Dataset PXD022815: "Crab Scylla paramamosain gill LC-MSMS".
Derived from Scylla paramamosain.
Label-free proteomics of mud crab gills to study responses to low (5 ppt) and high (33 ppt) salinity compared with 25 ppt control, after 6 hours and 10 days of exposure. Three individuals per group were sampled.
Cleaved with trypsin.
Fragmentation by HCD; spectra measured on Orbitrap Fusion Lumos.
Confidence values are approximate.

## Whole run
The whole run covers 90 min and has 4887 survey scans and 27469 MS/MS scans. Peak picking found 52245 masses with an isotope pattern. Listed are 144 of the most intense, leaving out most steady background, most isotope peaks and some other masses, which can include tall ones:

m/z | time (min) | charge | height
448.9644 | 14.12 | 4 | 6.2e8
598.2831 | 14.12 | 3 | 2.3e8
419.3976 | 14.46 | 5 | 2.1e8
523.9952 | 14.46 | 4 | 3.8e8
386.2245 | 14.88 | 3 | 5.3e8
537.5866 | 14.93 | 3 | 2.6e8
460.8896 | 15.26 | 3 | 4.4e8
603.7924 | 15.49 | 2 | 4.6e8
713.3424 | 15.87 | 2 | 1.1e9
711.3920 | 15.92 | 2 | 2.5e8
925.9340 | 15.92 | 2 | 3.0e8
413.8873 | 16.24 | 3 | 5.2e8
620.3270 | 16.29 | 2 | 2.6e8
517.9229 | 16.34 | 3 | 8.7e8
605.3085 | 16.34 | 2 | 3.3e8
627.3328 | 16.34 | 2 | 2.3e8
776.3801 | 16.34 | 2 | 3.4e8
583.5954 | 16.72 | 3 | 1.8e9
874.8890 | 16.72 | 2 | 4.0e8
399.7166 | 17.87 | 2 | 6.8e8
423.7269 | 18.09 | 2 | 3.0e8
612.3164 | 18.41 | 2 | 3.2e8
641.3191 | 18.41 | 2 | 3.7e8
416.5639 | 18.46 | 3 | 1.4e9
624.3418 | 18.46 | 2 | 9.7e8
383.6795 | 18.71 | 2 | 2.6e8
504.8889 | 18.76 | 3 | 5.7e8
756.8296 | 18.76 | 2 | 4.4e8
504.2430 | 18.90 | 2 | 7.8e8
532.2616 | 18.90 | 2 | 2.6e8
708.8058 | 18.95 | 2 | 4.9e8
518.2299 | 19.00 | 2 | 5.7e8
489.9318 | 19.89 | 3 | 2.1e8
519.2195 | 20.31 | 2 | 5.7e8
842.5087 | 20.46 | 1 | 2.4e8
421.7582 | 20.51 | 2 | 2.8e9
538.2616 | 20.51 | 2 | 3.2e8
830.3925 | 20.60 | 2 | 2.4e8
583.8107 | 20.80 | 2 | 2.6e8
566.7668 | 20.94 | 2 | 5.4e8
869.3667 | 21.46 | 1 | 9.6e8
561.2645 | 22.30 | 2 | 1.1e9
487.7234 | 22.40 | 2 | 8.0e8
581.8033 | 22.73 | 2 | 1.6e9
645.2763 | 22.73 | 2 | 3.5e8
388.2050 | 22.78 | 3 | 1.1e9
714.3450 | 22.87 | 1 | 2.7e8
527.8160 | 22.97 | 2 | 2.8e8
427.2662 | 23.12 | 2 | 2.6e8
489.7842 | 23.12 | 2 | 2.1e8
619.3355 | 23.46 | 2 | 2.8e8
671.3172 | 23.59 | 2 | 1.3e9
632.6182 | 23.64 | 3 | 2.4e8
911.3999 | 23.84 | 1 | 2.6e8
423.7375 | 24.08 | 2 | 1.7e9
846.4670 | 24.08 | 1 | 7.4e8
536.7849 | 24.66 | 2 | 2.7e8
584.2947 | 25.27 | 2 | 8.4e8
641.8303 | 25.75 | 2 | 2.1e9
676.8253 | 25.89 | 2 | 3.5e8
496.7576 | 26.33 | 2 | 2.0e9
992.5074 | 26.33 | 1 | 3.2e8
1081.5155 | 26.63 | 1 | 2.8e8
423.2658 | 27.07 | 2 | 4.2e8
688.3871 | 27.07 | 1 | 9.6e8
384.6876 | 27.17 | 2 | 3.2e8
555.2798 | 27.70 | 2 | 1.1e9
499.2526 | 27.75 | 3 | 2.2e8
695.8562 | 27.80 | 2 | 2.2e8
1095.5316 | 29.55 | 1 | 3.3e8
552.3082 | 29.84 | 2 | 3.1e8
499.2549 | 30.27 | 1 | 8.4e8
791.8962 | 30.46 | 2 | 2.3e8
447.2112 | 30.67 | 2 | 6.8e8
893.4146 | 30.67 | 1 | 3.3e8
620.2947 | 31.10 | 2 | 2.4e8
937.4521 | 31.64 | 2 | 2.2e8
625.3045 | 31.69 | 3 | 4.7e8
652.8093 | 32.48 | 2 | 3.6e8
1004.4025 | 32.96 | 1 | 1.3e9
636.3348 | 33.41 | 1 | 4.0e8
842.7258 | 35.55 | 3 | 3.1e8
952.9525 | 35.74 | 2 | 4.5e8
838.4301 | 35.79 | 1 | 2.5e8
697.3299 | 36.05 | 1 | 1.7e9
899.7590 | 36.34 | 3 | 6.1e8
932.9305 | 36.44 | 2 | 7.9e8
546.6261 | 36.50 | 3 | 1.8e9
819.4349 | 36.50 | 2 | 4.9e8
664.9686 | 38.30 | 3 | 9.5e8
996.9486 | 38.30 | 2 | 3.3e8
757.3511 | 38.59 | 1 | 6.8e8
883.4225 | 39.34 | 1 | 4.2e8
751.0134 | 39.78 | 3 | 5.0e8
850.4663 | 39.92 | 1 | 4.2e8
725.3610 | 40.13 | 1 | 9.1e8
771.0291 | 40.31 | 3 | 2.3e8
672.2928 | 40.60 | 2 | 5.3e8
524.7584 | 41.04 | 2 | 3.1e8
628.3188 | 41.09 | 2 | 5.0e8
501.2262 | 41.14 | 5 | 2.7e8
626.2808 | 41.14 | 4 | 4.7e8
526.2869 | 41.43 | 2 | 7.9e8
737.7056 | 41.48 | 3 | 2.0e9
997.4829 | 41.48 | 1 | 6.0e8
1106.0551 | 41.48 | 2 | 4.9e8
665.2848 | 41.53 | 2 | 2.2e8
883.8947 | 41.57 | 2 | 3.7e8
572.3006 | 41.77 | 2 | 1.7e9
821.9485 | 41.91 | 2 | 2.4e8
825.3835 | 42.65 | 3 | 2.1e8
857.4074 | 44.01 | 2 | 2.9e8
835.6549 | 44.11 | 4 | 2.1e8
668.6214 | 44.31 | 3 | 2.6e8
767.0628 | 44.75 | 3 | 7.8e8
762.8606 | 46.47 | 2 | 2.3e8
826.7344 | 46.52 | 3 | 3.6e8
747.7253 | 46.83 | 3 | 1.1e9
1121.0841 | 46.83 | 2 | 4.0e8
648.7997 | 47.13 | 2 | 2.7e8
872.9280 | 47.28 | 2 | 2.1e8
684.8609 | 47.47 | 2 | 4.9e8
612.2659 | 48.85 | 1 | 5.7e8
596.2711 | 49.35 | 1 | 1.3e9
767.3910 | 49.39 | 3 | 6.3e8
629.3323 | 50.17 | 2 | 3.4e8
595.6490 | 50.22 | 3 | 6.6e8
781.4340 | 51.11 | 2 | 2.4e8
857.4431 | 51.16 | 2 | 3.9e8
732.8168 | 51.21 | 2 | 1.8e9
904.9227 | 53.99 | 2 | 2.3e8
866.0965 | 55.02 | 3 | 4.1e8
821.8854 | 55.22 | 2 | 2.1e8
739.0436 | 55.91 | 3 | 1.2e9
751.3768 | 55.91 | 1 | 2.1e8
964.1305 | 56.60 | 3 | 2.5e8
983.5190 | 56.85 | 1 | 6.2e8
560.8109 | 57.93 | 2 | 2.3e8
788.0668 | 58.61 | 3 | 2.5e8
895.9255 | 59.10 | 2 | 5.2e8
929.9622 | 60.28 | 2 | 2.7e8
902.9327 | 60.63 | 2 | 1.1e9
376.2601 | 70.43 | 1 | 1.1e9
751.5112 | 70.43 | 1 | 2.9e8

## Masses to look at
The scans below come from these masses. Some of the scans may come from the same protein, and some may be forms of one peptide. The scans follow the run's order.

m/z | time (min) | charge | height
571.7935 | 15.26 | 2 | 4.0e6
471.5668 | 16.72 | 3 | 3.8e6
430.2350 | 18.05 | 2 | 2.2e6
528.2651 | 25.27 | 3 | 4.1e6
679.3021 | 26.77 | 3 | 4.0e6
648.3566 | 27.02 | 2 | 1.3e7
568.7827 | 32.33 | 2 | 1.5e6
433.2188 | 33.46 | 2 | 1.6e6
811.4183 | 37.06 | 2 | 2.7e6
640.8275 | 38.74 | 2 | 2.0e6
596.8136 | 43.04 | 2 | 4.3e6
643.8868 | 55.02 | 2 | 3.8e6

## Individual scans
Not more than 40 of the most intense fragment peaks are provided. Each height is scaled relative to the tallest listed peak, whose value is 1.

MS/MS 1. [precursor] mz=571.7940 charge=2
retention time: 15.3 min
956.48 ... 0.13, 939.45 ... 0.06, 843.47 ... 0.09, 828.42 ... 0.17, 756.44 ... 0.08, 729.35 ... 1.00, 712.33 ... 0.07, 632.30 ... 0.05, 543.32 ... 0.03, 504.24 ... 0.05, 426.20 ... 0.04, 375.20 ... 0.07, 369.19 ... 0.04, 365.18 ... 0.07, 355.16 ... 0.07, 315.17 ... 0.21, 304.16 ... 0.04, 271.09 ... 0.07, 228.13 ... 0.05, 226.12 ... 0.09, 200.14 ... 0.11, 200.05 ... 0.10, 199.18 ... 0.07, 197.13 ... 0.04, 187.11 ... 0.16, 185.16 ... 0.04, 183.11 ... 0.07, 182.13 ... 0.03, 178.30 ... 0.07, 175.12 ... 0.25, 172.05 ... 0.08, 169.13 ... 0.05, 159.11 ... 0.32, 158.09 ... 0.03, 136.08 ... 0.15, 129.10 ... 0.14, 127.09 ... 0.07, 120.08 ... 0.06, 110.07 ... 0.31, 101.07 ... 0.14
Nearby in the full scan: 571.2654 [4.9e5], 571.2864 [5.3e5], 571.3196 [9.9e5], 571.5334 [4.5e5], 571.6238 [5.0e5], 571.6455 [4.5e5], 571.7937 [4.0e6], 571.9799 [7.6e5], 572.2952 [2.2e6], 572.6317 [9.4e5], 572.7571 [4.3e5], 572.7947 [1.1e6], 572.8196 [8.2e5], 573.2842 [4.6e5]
Proposed peptide: SVQVPQEAER 0.99
Protein: Laminin subunit alpha (O3P69_010835, A0AAW0TGI6)
Peak labels: 101.07 = imm. Q; 158.09 = y1-NH3; 159.11 = a2; 169.13 = internal VP-CO; 175.12 = y1; 187.11 = b2; 197.13 = internal VP; 200.14 = internal VQ-CO; 226.12 = internal PQ; 228.13 = internal VQ; 304.16 = y2; 315.17 = b3; 355.16 = internal PQE; 365.18 = y6++; 375.20 = y3; 426.20 = internal PQEA; 504.24 = y4; 632.30 = y5; 712.33 = y6-NH3; 729.35 = y6; 828.42 = y7; 939.45 = y8-NH3; 956.48 = y8

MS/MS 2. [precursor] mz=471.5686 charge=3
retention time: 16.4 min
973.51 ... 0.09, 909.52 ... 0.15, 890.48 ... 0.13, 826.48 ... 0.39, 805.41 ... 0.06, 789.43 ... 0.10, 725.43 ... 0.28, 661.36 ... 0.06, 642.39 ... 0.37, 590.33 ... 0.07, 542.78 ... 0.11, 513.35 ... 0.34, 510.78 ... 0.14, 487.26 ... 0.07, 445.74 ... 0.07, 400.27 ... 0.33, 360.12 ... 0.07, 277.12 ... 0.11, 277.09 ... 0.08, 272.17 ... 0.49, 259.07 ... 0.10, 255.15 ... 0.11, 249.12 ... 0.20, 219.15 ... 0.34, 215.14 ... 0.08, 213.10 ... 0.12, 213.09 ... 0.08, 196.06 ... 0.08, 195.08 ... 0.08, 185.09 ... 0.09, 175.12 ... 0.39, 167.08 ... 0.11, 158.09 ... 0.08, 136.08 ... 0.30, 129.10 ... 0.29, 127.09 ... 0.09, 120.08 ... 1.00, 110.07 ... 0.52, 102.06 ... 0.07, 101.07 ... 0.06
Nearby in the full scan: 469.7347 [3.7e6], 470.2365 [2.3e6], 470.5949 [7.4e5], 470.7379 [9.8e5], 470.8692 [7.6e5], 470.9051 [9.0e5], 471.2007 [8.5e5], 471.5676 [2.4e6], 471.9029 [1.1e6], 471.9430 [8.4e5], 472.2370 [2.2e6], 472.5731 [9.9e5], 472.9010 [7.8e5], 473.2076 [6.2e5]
Proposed peptide: VFEM(ox)TM(ox)EIKPR 0.99
Protein: Laminin subunit alpha (O3P69_010835, A0AAW0TGI6)
Peak labels: 102.06 = imm. E; 120.08 = imm. F; 158.09 = y1-NH3; 175.12 = y1; 219.15 = a2; 249.12 = internal FE-CO; 255.15 = y2-NH3; 259.07 = internal EM(ox)-H2O; 272.17 = y2; 277.09 = internal EM(ox); 277.12 = internal FE; 400.27 = y3; 445.74 = y7++; 513.35 = y4; 642.39 = y5; 725.43 = y6-CH4SO; 789.43 = y6; 826.48 = y7-CH4SO; 890.48 = y7; 973.51 = y8-CH4SO

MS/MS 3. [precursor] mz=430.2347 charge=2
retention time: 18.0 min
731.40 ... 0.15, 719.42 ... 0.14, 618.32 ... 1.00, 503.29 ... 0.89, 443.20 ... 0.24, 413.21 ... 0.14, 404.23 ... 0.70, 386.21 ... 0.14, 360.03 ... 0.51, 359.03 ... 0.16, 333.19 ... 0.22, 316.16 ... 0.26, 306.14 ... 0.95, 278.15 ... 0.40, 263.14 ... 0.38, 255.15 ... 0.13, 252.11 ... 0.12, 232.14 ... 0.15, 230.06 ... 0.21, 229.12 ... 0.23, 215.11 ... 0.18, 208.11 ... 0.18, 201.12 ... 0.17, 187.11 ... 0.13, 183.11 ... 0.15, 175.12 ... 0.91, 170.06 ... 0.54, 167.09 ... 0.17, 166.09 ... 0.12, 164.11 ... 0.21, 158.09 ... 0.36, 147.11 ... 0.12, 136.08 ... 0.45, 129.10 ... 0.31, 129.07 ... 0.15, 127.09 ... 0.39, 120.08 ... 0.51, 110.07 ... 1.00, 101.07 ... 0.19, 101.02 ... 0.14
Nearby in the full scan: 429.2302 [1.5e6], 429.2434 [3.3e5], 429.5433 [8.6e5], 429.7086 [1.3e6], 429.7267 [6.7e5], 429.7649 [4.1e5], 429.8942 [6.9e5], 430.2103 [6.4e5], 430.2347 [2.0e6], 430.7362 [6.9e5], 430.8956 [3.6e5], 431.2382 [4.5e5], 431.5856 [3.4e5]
Proposed peptide: GALDVATGR 0.99
Protein: Xaa-Pro dipeptidase (O3P69_010800, A0AAW0TG08)
Peak labels: 101.07 = a2; 129.07 = b2; 158.09 = y1-NH3; 175.12 = y1; 215.11 = y2-NH3; 232.14 = y2; 316.16 = y3-NH3; 333.19 = y3; 386.21 = y4-H2O; 404.23 = y4; 503.29 = y5; 618.32 = y6; 731.40 = y7

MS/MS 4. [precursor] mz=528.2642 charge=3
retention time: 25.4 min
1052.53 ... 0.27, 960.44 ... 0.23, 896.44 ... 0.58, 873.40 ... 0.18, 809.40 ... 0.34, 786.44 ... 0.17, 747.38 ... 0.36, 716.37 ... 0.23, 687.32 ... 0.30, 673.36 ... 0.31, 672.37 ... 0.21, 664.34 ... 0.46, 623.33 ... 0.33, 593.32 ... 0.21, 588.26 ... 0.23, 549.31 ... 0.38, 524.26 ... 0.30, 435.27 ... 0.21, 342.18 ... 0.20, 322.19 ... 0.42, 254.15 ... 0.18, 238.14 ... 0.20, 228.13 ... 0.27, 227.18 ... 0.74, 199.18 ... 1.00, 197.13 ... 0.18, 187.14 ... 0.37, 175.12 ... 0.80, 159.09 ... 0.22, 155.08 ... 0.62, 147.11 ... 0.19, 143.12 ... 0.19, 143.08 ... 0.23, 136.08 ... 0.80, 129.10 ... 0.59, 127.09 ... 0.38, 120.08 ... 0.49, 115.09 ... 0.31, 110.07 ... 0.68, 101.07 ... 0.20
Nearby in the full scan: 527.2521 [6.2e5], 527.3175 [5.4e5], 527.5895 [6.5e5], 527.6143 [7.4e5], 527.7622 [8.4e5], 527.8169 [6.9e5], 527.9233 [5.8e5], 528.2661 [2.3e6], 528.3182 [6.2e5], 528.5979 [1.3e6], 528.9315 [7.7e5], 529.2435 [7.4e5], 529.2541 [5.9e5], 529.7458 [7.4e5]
Proposed peptide: AAVQPGVSWVEM(ox)HR 0.90
Protein: Xaa-Pro dipeptidase (O3P69_010800, A0AAW0TG08)
Peak labels: 101.07 = imm. Q; 110.07 = imm. H; 115.09 = a2; 143.08 = b2; 159.09 = imm. W; 175.12 = y1; 254.15 = internal PGV; 524.26 = y4-CH4SO; 588.26 = y4; 623.33 = y5-CH4SO; 687.32 = y5; 809.40 = y6-CH4SO; 873.40 = y6; 896.44 = y7-CH4SO; 960.44 = y7; 1052.53 = y9-CH4SO

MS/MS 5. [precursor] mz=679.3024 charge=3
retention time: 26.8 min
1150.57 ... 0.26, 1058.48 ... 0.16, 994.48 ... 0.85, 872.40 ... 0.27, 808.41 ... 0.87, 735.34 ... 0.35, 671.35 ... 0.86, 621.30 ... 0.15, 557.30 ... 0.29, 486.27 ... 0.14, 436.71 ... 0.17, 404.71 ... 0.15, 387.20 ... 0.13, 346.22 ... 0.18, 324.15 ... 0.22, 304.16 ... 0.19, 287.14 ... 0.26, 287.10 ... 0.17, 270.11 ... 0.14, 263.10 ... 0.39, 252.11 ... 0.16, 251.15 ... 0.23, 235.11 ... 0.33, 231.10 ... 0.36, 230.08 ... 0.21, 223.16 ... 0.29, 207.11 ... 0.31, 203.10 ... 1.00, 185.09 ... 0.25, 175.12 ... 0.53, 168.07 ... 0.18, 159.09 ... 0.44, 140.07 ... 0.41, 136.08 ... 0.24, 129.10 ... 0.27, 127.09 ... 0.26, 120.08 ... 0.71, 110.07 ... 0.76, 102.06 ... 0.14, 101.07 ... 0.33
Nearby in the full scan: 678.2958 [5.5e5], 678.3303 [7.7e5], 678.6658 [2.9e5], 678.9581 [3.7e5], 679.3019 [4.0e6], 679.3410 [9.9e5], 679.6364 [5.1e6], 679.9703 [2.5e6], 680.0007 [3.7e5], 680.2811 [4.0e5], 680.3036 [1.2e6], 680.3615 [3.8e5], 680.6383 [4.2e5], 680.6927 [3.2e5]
Proposed peptide: TEQSFNDGVWHNAVM(ox)ER 0.90
Protein: Laminin subunit alpha (O3P69_010835, A0AAW0TGI6)
Peak labels: 101.07 = imm. Q; 102.06 = imm. E; 110.07 = imm. H; 120.08 = imm. F; 159.09 = imm. W; 175.12 = y1; 203.10 = a2; 231.10 = b2; 287.10 = internal NDG; 287.14 = y2-NH3; 304.16 = y2; 387.20 = y3-CH4SO; 404.71 = y7-CH4SO++; 436.71 = y7++; 486.27 = y4-CH4SO; 557.30 = y5-CH4SO; 621.30 = y5; 671.35 = y6-CH4SO; 735.34 = y6; 808.41 = y7-CH4SO; 872.40 = y7; 994.48 = y8-CH4SO; 1058.48 = y8; 1150.57 = y10-CH4SO

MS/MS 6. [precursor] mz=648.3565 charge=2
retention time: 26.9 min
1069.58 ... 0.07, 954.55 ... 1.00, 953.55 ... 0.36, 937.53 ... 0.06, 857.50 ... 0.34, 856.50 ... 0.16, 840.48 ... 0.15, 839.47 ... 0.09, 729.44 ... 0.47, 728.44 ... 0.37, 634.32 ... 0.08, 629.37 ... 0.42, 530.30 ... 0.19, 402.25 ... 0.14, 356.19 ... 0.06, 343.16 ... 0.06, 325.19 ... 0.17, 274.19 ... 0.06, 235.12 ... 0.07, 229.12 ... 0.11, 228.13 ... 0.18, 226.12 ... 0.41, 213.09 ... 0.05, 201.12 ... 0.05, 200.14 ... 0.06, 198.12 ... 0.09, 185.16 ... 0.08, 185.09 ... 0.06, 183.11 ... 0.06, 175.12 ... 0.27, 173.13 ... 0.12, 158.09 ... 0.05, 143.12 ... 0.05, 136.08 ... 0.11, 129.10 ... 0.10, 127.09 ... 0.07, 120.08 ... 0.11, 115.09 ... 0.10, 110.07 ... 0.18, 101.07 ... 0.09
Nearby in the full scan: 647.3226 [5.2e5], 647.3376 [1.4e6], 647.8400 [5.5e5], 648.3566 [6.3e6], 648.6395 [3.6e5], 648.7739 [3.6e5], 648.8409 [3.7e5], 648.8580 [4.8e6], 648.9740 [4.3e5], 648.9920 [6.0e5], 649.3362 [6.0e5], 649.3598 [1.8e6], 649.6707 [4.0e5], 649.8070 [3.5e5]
Proposed peptide: GGLDPQVVQQVR 0.99
Protein: Laminin subunit alpha (O3P69_010835, A0AAW0TGI6)
Peak labels: 101.07 = imm. Q; 158.09 = y1-NH3; 175.12 = y1; 200.14 = a3; 228.13 = b3; 274.19 = y2; 325.19 = internal PQV; 343.16 = b4; 356.19 = internal VQQ; 402.25 = y3; 530.30 = y4; 629.37 = y5; 728.44 = y6; 839.47 = y7-NH3; 856.50 = y7; 953.55 = y8

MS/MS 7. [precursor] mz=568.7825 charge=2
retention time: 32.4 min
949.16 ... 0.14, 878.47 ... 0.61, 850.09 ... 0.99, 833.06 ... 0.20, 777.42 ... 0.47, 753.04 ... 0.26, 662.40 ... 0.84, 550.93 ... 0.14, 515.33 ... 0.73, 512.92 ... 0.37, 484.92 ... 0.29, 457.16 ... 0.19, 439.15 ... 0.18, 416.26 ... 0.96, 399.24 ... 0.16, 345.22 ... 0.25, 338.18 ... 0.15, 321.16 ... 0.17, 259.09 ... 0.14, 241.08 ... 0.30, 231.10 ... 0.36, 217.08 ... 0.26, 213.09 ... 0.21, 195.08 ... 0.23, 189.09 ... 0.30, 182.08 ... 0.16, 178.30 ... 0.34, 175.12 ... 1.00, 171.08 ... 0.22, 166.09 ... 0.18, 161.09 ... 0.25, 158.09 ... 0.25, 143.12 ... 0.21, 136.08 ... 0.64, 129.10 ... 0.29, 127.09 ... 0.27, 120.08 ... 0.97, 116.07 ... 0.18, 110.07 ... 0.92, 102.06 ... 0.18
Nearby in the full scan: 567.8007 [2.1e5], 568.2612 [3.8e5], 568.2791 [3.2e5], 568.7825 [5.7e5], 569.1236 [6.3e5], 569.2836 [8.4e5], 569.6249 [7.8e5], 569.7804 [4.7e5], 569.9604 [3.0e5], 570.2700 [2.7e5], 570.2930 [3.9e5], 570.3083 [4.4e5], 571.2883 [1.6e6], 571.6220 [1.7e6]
Proposed peptide: EETDFVAGLR 0.99
Protein: Homogentisate 1,2-dioxygenase (O3P69_009501, A0AAW0SU86)
Peak labels: 102.06 = a1; 120.08 = imm. F; 158.09 = y1-NH3; 175.12 = y1; 189.09 = internal TD-CO; 217.08 = internal TD; 231.10 = a2; 241.08 = b2-H2O; 259.09 = b2; 345.22 = y3; 399.24 = y4-NH3; 416.26 = y4; 457.16 = b4-H2O; 515.33 = y5; 662.40 = y6; 777.42 = y7; 878.47 = y8

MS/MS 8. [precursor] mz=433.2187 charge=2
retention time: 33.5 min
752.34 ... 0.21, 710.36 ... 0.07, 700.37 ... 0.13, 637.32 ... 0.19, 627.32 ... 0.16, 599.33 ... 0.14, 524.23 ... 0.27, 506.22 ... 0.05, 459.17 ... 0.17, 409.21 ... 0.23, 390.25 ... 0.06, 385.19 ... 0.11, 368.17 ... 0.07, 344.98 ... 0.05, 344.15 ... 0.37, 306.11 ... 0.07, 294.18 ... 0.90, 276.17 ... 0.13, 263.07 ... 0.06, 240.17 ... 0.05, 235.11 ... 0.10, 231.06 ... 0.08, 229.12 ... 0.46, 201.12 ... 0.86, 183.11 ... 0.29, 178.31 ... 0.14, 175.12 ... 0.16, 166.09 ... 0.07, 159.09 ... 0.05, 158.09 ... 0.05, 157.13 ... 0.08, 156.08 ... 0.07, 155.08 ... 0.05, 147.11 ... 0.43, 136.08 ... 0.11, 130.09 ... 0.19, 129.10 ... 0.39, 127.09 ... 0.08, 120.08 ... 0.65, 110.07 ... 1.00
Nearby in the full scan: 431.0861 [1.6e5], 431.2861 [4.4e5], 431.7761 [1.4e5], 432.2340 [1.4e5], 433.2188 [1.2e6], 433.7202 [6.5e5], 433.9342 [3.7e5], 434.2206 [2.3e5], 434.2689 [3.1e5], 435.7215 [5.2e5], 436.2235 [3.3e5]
Proposed peptide: LDIDDFK 0.99
Protein: Laminin subunit alpha (O3P69_010835, A0AAW0TGI6)
Peak labels: 120.08 = imm. F; 129.10 = y1-H2O; 130.09 = y1-NH3; 147.11 = y1; 201.12 = a2; 229.12 = b2; 231.06 = internal DD; 276.17 = y2-H2O; 294.18 = y2; 344.15 = internal DID; 368.17 = y6-NH3++; 409.21 = y3; 459.17 = internal DIDD; 506.22 = y4-H2O; 524.23 = y4; 637.32 = y5; 752.34 = y6

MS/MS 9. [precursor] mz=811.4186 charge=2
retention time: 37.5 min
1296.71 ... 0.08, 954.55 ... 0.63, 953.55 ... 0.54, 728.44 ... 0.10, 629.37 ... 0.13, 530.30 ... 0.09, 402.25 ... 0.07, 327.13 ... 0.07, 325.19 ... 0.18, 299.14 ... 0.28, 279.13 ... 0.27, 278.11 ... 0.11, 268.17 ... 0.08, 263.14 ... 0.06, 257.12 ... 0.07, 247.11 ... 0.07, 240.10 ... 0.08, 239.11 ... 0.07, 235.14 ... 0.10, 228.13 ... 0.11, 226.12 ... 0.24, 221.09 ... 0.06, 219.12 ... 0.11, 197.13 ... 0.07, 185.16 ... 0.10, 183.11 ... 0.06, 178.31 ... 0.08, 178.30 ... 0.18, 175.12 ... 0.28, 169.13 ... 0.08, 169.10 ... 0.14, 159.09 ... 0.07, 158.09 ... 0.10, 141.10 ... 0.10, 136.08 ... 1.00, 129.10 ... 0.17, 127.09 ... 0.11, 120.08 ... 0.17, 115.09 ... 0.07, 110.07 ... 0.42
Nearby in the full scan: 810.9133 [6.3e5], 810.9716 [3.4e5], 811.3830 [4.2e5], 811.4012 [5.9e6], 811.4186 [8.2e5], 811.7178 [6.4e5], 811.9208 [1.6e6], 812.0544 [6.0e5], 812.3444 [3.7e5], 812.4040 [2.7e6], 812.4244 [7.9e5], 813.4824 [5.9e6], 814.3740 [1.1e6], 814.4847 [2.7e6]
Compared with scan 6, this peptide measures about 326.12 Da heavier. Shared peaks include that scan's y1, y3, y4, y5, y6 and y8.
Proposed peptide: YYGGLDPQVVQQVR 0.99
Protein: Laminin subunit alpha (O3P69_010835, A0AAW0TGI6)
Peak labels: 136.08 = imm. Y; 158.09 = y1-NH3; 175.12 = y1; 228.13 = internal GGL; 278.11 = internal YGG; 299.14 = a2; 325.19 = internal PQV; 327.13 = b2; 402.25 = y3; 530.30 = y4; 629.37 = y5; 728.44 = y6; 953.55 = y8; 954.55 = y8 13C

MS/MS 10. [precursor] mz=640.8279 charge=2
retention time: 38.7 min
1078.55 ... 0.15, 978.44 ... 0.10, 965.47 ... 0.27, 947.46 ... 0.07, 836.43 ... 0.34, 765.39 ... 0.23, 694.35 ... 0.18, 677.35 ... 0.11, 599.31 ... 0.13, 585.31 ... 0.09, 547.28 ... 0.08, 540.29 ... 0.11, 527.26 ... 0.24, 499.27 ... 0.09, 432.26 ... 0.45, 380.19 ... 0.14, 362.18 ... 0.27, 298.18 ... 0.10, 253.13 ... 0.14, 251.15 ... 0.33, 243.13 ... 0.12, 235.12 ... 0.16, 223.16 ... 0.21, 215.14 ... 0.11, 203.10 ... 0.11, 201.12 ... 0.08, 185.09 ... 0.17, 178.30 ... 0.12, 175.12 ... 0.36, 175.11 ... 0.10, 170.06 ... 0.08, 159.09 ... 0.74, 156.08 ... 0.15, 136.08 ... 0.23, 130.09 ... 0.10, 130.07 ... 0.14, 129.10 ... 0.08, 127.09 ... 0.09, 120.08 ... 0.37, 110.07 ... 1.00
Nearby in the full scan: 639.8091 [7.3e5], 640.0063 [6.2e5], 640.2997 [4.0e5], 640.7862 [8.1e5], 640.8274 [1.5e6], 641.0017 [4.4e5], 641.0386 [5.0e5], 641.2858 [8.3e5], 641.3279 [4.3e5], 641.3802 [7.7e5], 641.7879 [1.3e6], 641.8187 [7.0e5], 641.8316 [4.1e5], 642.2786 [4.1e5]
Proposed peptide: TTLEAAFDGISR 0.99
Protein: Xaa-Pro dipeptidase (O3P69_010800, A0AAW0TG08)
Peak labels: 120.08 = imm. F; 175.11 = a2; 175.12 = y1; 185.09 = b2-H2O; 203.10 = b2; 298.18 = b3-H2O; 432.26 = y4; 547.28 = y5; 694.35 = y6; 765.39 = y7; 836.43 = y8; 947.46 = y9-H2O; 965.47 = y9; 1078.55 = y10

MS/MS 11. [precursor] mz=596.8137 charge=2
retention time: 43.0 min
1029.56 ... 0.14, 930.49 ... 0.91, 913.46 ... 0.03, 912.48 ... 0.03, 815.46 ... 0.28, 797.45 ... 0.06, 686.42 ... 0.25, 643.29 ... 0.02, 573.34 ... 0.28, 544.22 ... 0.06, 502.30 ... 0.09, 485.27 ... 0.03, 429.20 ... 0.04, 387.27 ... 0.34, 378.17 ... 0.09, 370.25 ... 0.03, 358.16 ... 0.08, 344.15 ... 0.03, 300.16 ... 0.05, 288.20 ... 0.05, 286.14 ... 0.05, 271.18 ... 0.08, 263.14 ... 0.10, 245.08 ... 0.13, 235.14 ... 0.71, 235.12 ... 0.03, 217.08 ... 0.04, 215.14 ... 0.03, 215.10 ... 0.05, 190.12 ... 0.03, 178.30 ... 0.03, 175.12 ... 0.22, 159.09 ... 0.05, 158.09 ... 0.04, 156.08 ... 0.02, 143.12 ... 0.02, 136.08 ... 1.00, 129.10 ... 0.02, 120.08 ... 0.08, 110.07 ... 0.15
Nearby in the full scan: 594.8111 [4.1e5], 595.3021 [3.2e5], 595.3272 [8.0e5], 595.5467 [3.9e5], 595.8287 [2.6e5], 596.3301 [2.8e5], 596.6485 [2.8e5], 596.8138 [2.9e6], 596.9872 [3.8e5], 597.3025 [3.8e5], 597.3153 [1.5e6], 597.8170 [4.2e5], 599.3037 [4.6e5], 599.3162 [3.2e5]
Proposed peptide: YVDEIADVLR 0.99
Protein: Xaa-Pro dipeptidase (O3P69_010800, A0AAW0TG08)
Peak labels: 136.08 = imm. Y; 158.09 = y1-NH3; 175.12 = y1; 215.10 = internal VD; 217.08 = internal DE-CO; 235.14 = a2; 245.08 = internal DE; 263.14 = b2; 271.18 = y2-NH3; 286.14 = internal ADV; 288.20 = y2; 300.16 = internal IAD; 344.15 = internal VDE; 358.16 = internal DEI; 370.25 = y3-NH3; 378.17 = b3; 387.27 = y3; 429.20 = internal DEIA; 485.27 = y4-NH3; 502.30 = y4; 573.34 = y5; 686.42 = y6; 797.45 = y7-H2O; 815.46 = y7; 912.48 = y8-H2O; 913.46 = y8-NH3; 930.49 = y8; 1029.56 = y9

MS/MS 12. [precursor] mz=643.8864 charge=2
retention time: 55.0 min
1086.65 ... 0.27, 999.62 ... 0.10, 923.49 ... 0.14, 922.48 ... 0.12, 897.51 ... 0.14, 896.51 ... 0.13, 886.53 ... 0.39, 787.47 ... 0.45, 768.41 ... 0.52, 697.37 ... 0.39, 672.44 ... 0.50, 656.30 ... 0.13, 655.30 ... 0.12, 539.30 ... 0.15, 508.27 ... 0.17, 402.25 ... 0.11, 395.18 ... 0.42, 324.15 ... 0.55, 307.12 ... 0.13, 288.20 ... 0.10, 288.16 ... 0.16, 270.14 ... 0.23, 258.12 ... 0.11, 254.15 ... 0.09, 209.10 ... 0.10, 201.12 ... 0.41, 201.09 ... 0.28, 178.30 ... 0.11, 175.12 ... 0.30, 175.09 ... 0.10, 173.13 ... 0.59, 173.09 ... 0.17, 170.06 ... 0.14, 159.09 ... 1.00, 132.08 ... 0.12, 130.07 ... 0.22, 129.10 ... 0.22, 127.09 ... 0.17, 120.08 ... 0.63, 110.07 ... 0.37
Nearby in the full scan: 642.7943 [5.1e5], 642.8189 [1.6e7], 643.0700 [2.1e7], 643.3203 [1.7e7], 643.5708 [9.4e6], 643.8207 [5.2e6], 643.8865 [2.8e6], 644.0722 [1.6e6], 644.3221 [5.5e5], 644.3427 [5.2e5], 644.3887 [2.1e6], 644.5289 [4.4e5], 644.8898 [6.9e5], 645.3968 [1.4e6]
Proposed peptide: SLSLVDGTLILR 0.99
Protein: Laminin subunit alpha (O3P69_010835, A0AAW0TGI6)
Peak labels: 173.13 = a2; 175.12 = y1; 201.12 = b2; 270.14 = b3-H2O; 288.16 = b3; 288.20 = y2; 672.44 = y6; 787.47 = y7; 886.53 = y8; 999.62 = y9; 1086.65 = y10

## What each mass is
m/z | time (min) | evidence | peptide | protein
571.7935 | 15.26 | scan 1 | SVQVPQEAER | Laminin subunit alpha (A0AAW0TGI6)
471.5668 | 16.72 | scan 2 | VFEM(ox)TM(ox)EIKPR | Laminin subunit alpha (A0AAW0TGI6)
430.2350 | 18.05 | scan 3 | GALDVATGR | Xaa-Pro dipeptidase (A0AAW0TG08)
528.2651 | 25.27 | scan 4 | AAVQPGVSWVEM(ox)HR | Xaa-Pro dipeptidase (A0AAW0TG08)
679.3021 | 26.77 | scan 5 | TEQSFNDGVWHNAVM(ox)ER | Laminin subunit alpha (A0AAW0TGI6)
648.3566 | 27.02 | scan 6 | GGLDPQVVQQVR | Laminin subunit alpha (A0AAW0TGI6)
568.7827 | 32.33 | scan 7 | EETDFVAGLR | Homogentisate 1,2-dioxygenase (A0AAW0SU86)
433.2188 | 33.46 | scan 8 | LDIDDFK | Laminin subunit alpha (A0AAW0TGI6)
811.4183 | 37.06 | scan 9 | YYGGLDPQVVQQVR | Laminin subunit alpha (A0AAW0TGI6)
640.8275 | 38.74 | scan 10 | TTLEAAFDGISR | Xaa-Pro dipeptidase (A0AAW0TG08)
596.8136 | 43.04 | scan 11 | YVDEIADVLR | Xaa-Pro dipeptidase (A0AAW0TG08)
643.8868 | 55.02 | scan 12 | SLSLVDGTLILR | Laminin subunit alpha (A0AAW0TGI6)

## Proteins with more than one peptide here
- Scans 1, 2, 5, 6, 8, 9 and 12: 7 peptides of Laminin subunit alpha (O3P69_010835, A0AAW0TGI6). These scans cover residues 3120-3131, 3165-3171, 3174-3183, 3413-3429, 3462-3475 and 3540-3550 of its 3695 residues.
- Scans 3, 4, 10 and 11: 4 peptides of Xaa-Pro dipeptidase (O3P69_010800, A0AAW0TG08). These scans cover residues 94-102, 138-147, 169-180 and 330-343 of its 515 residues.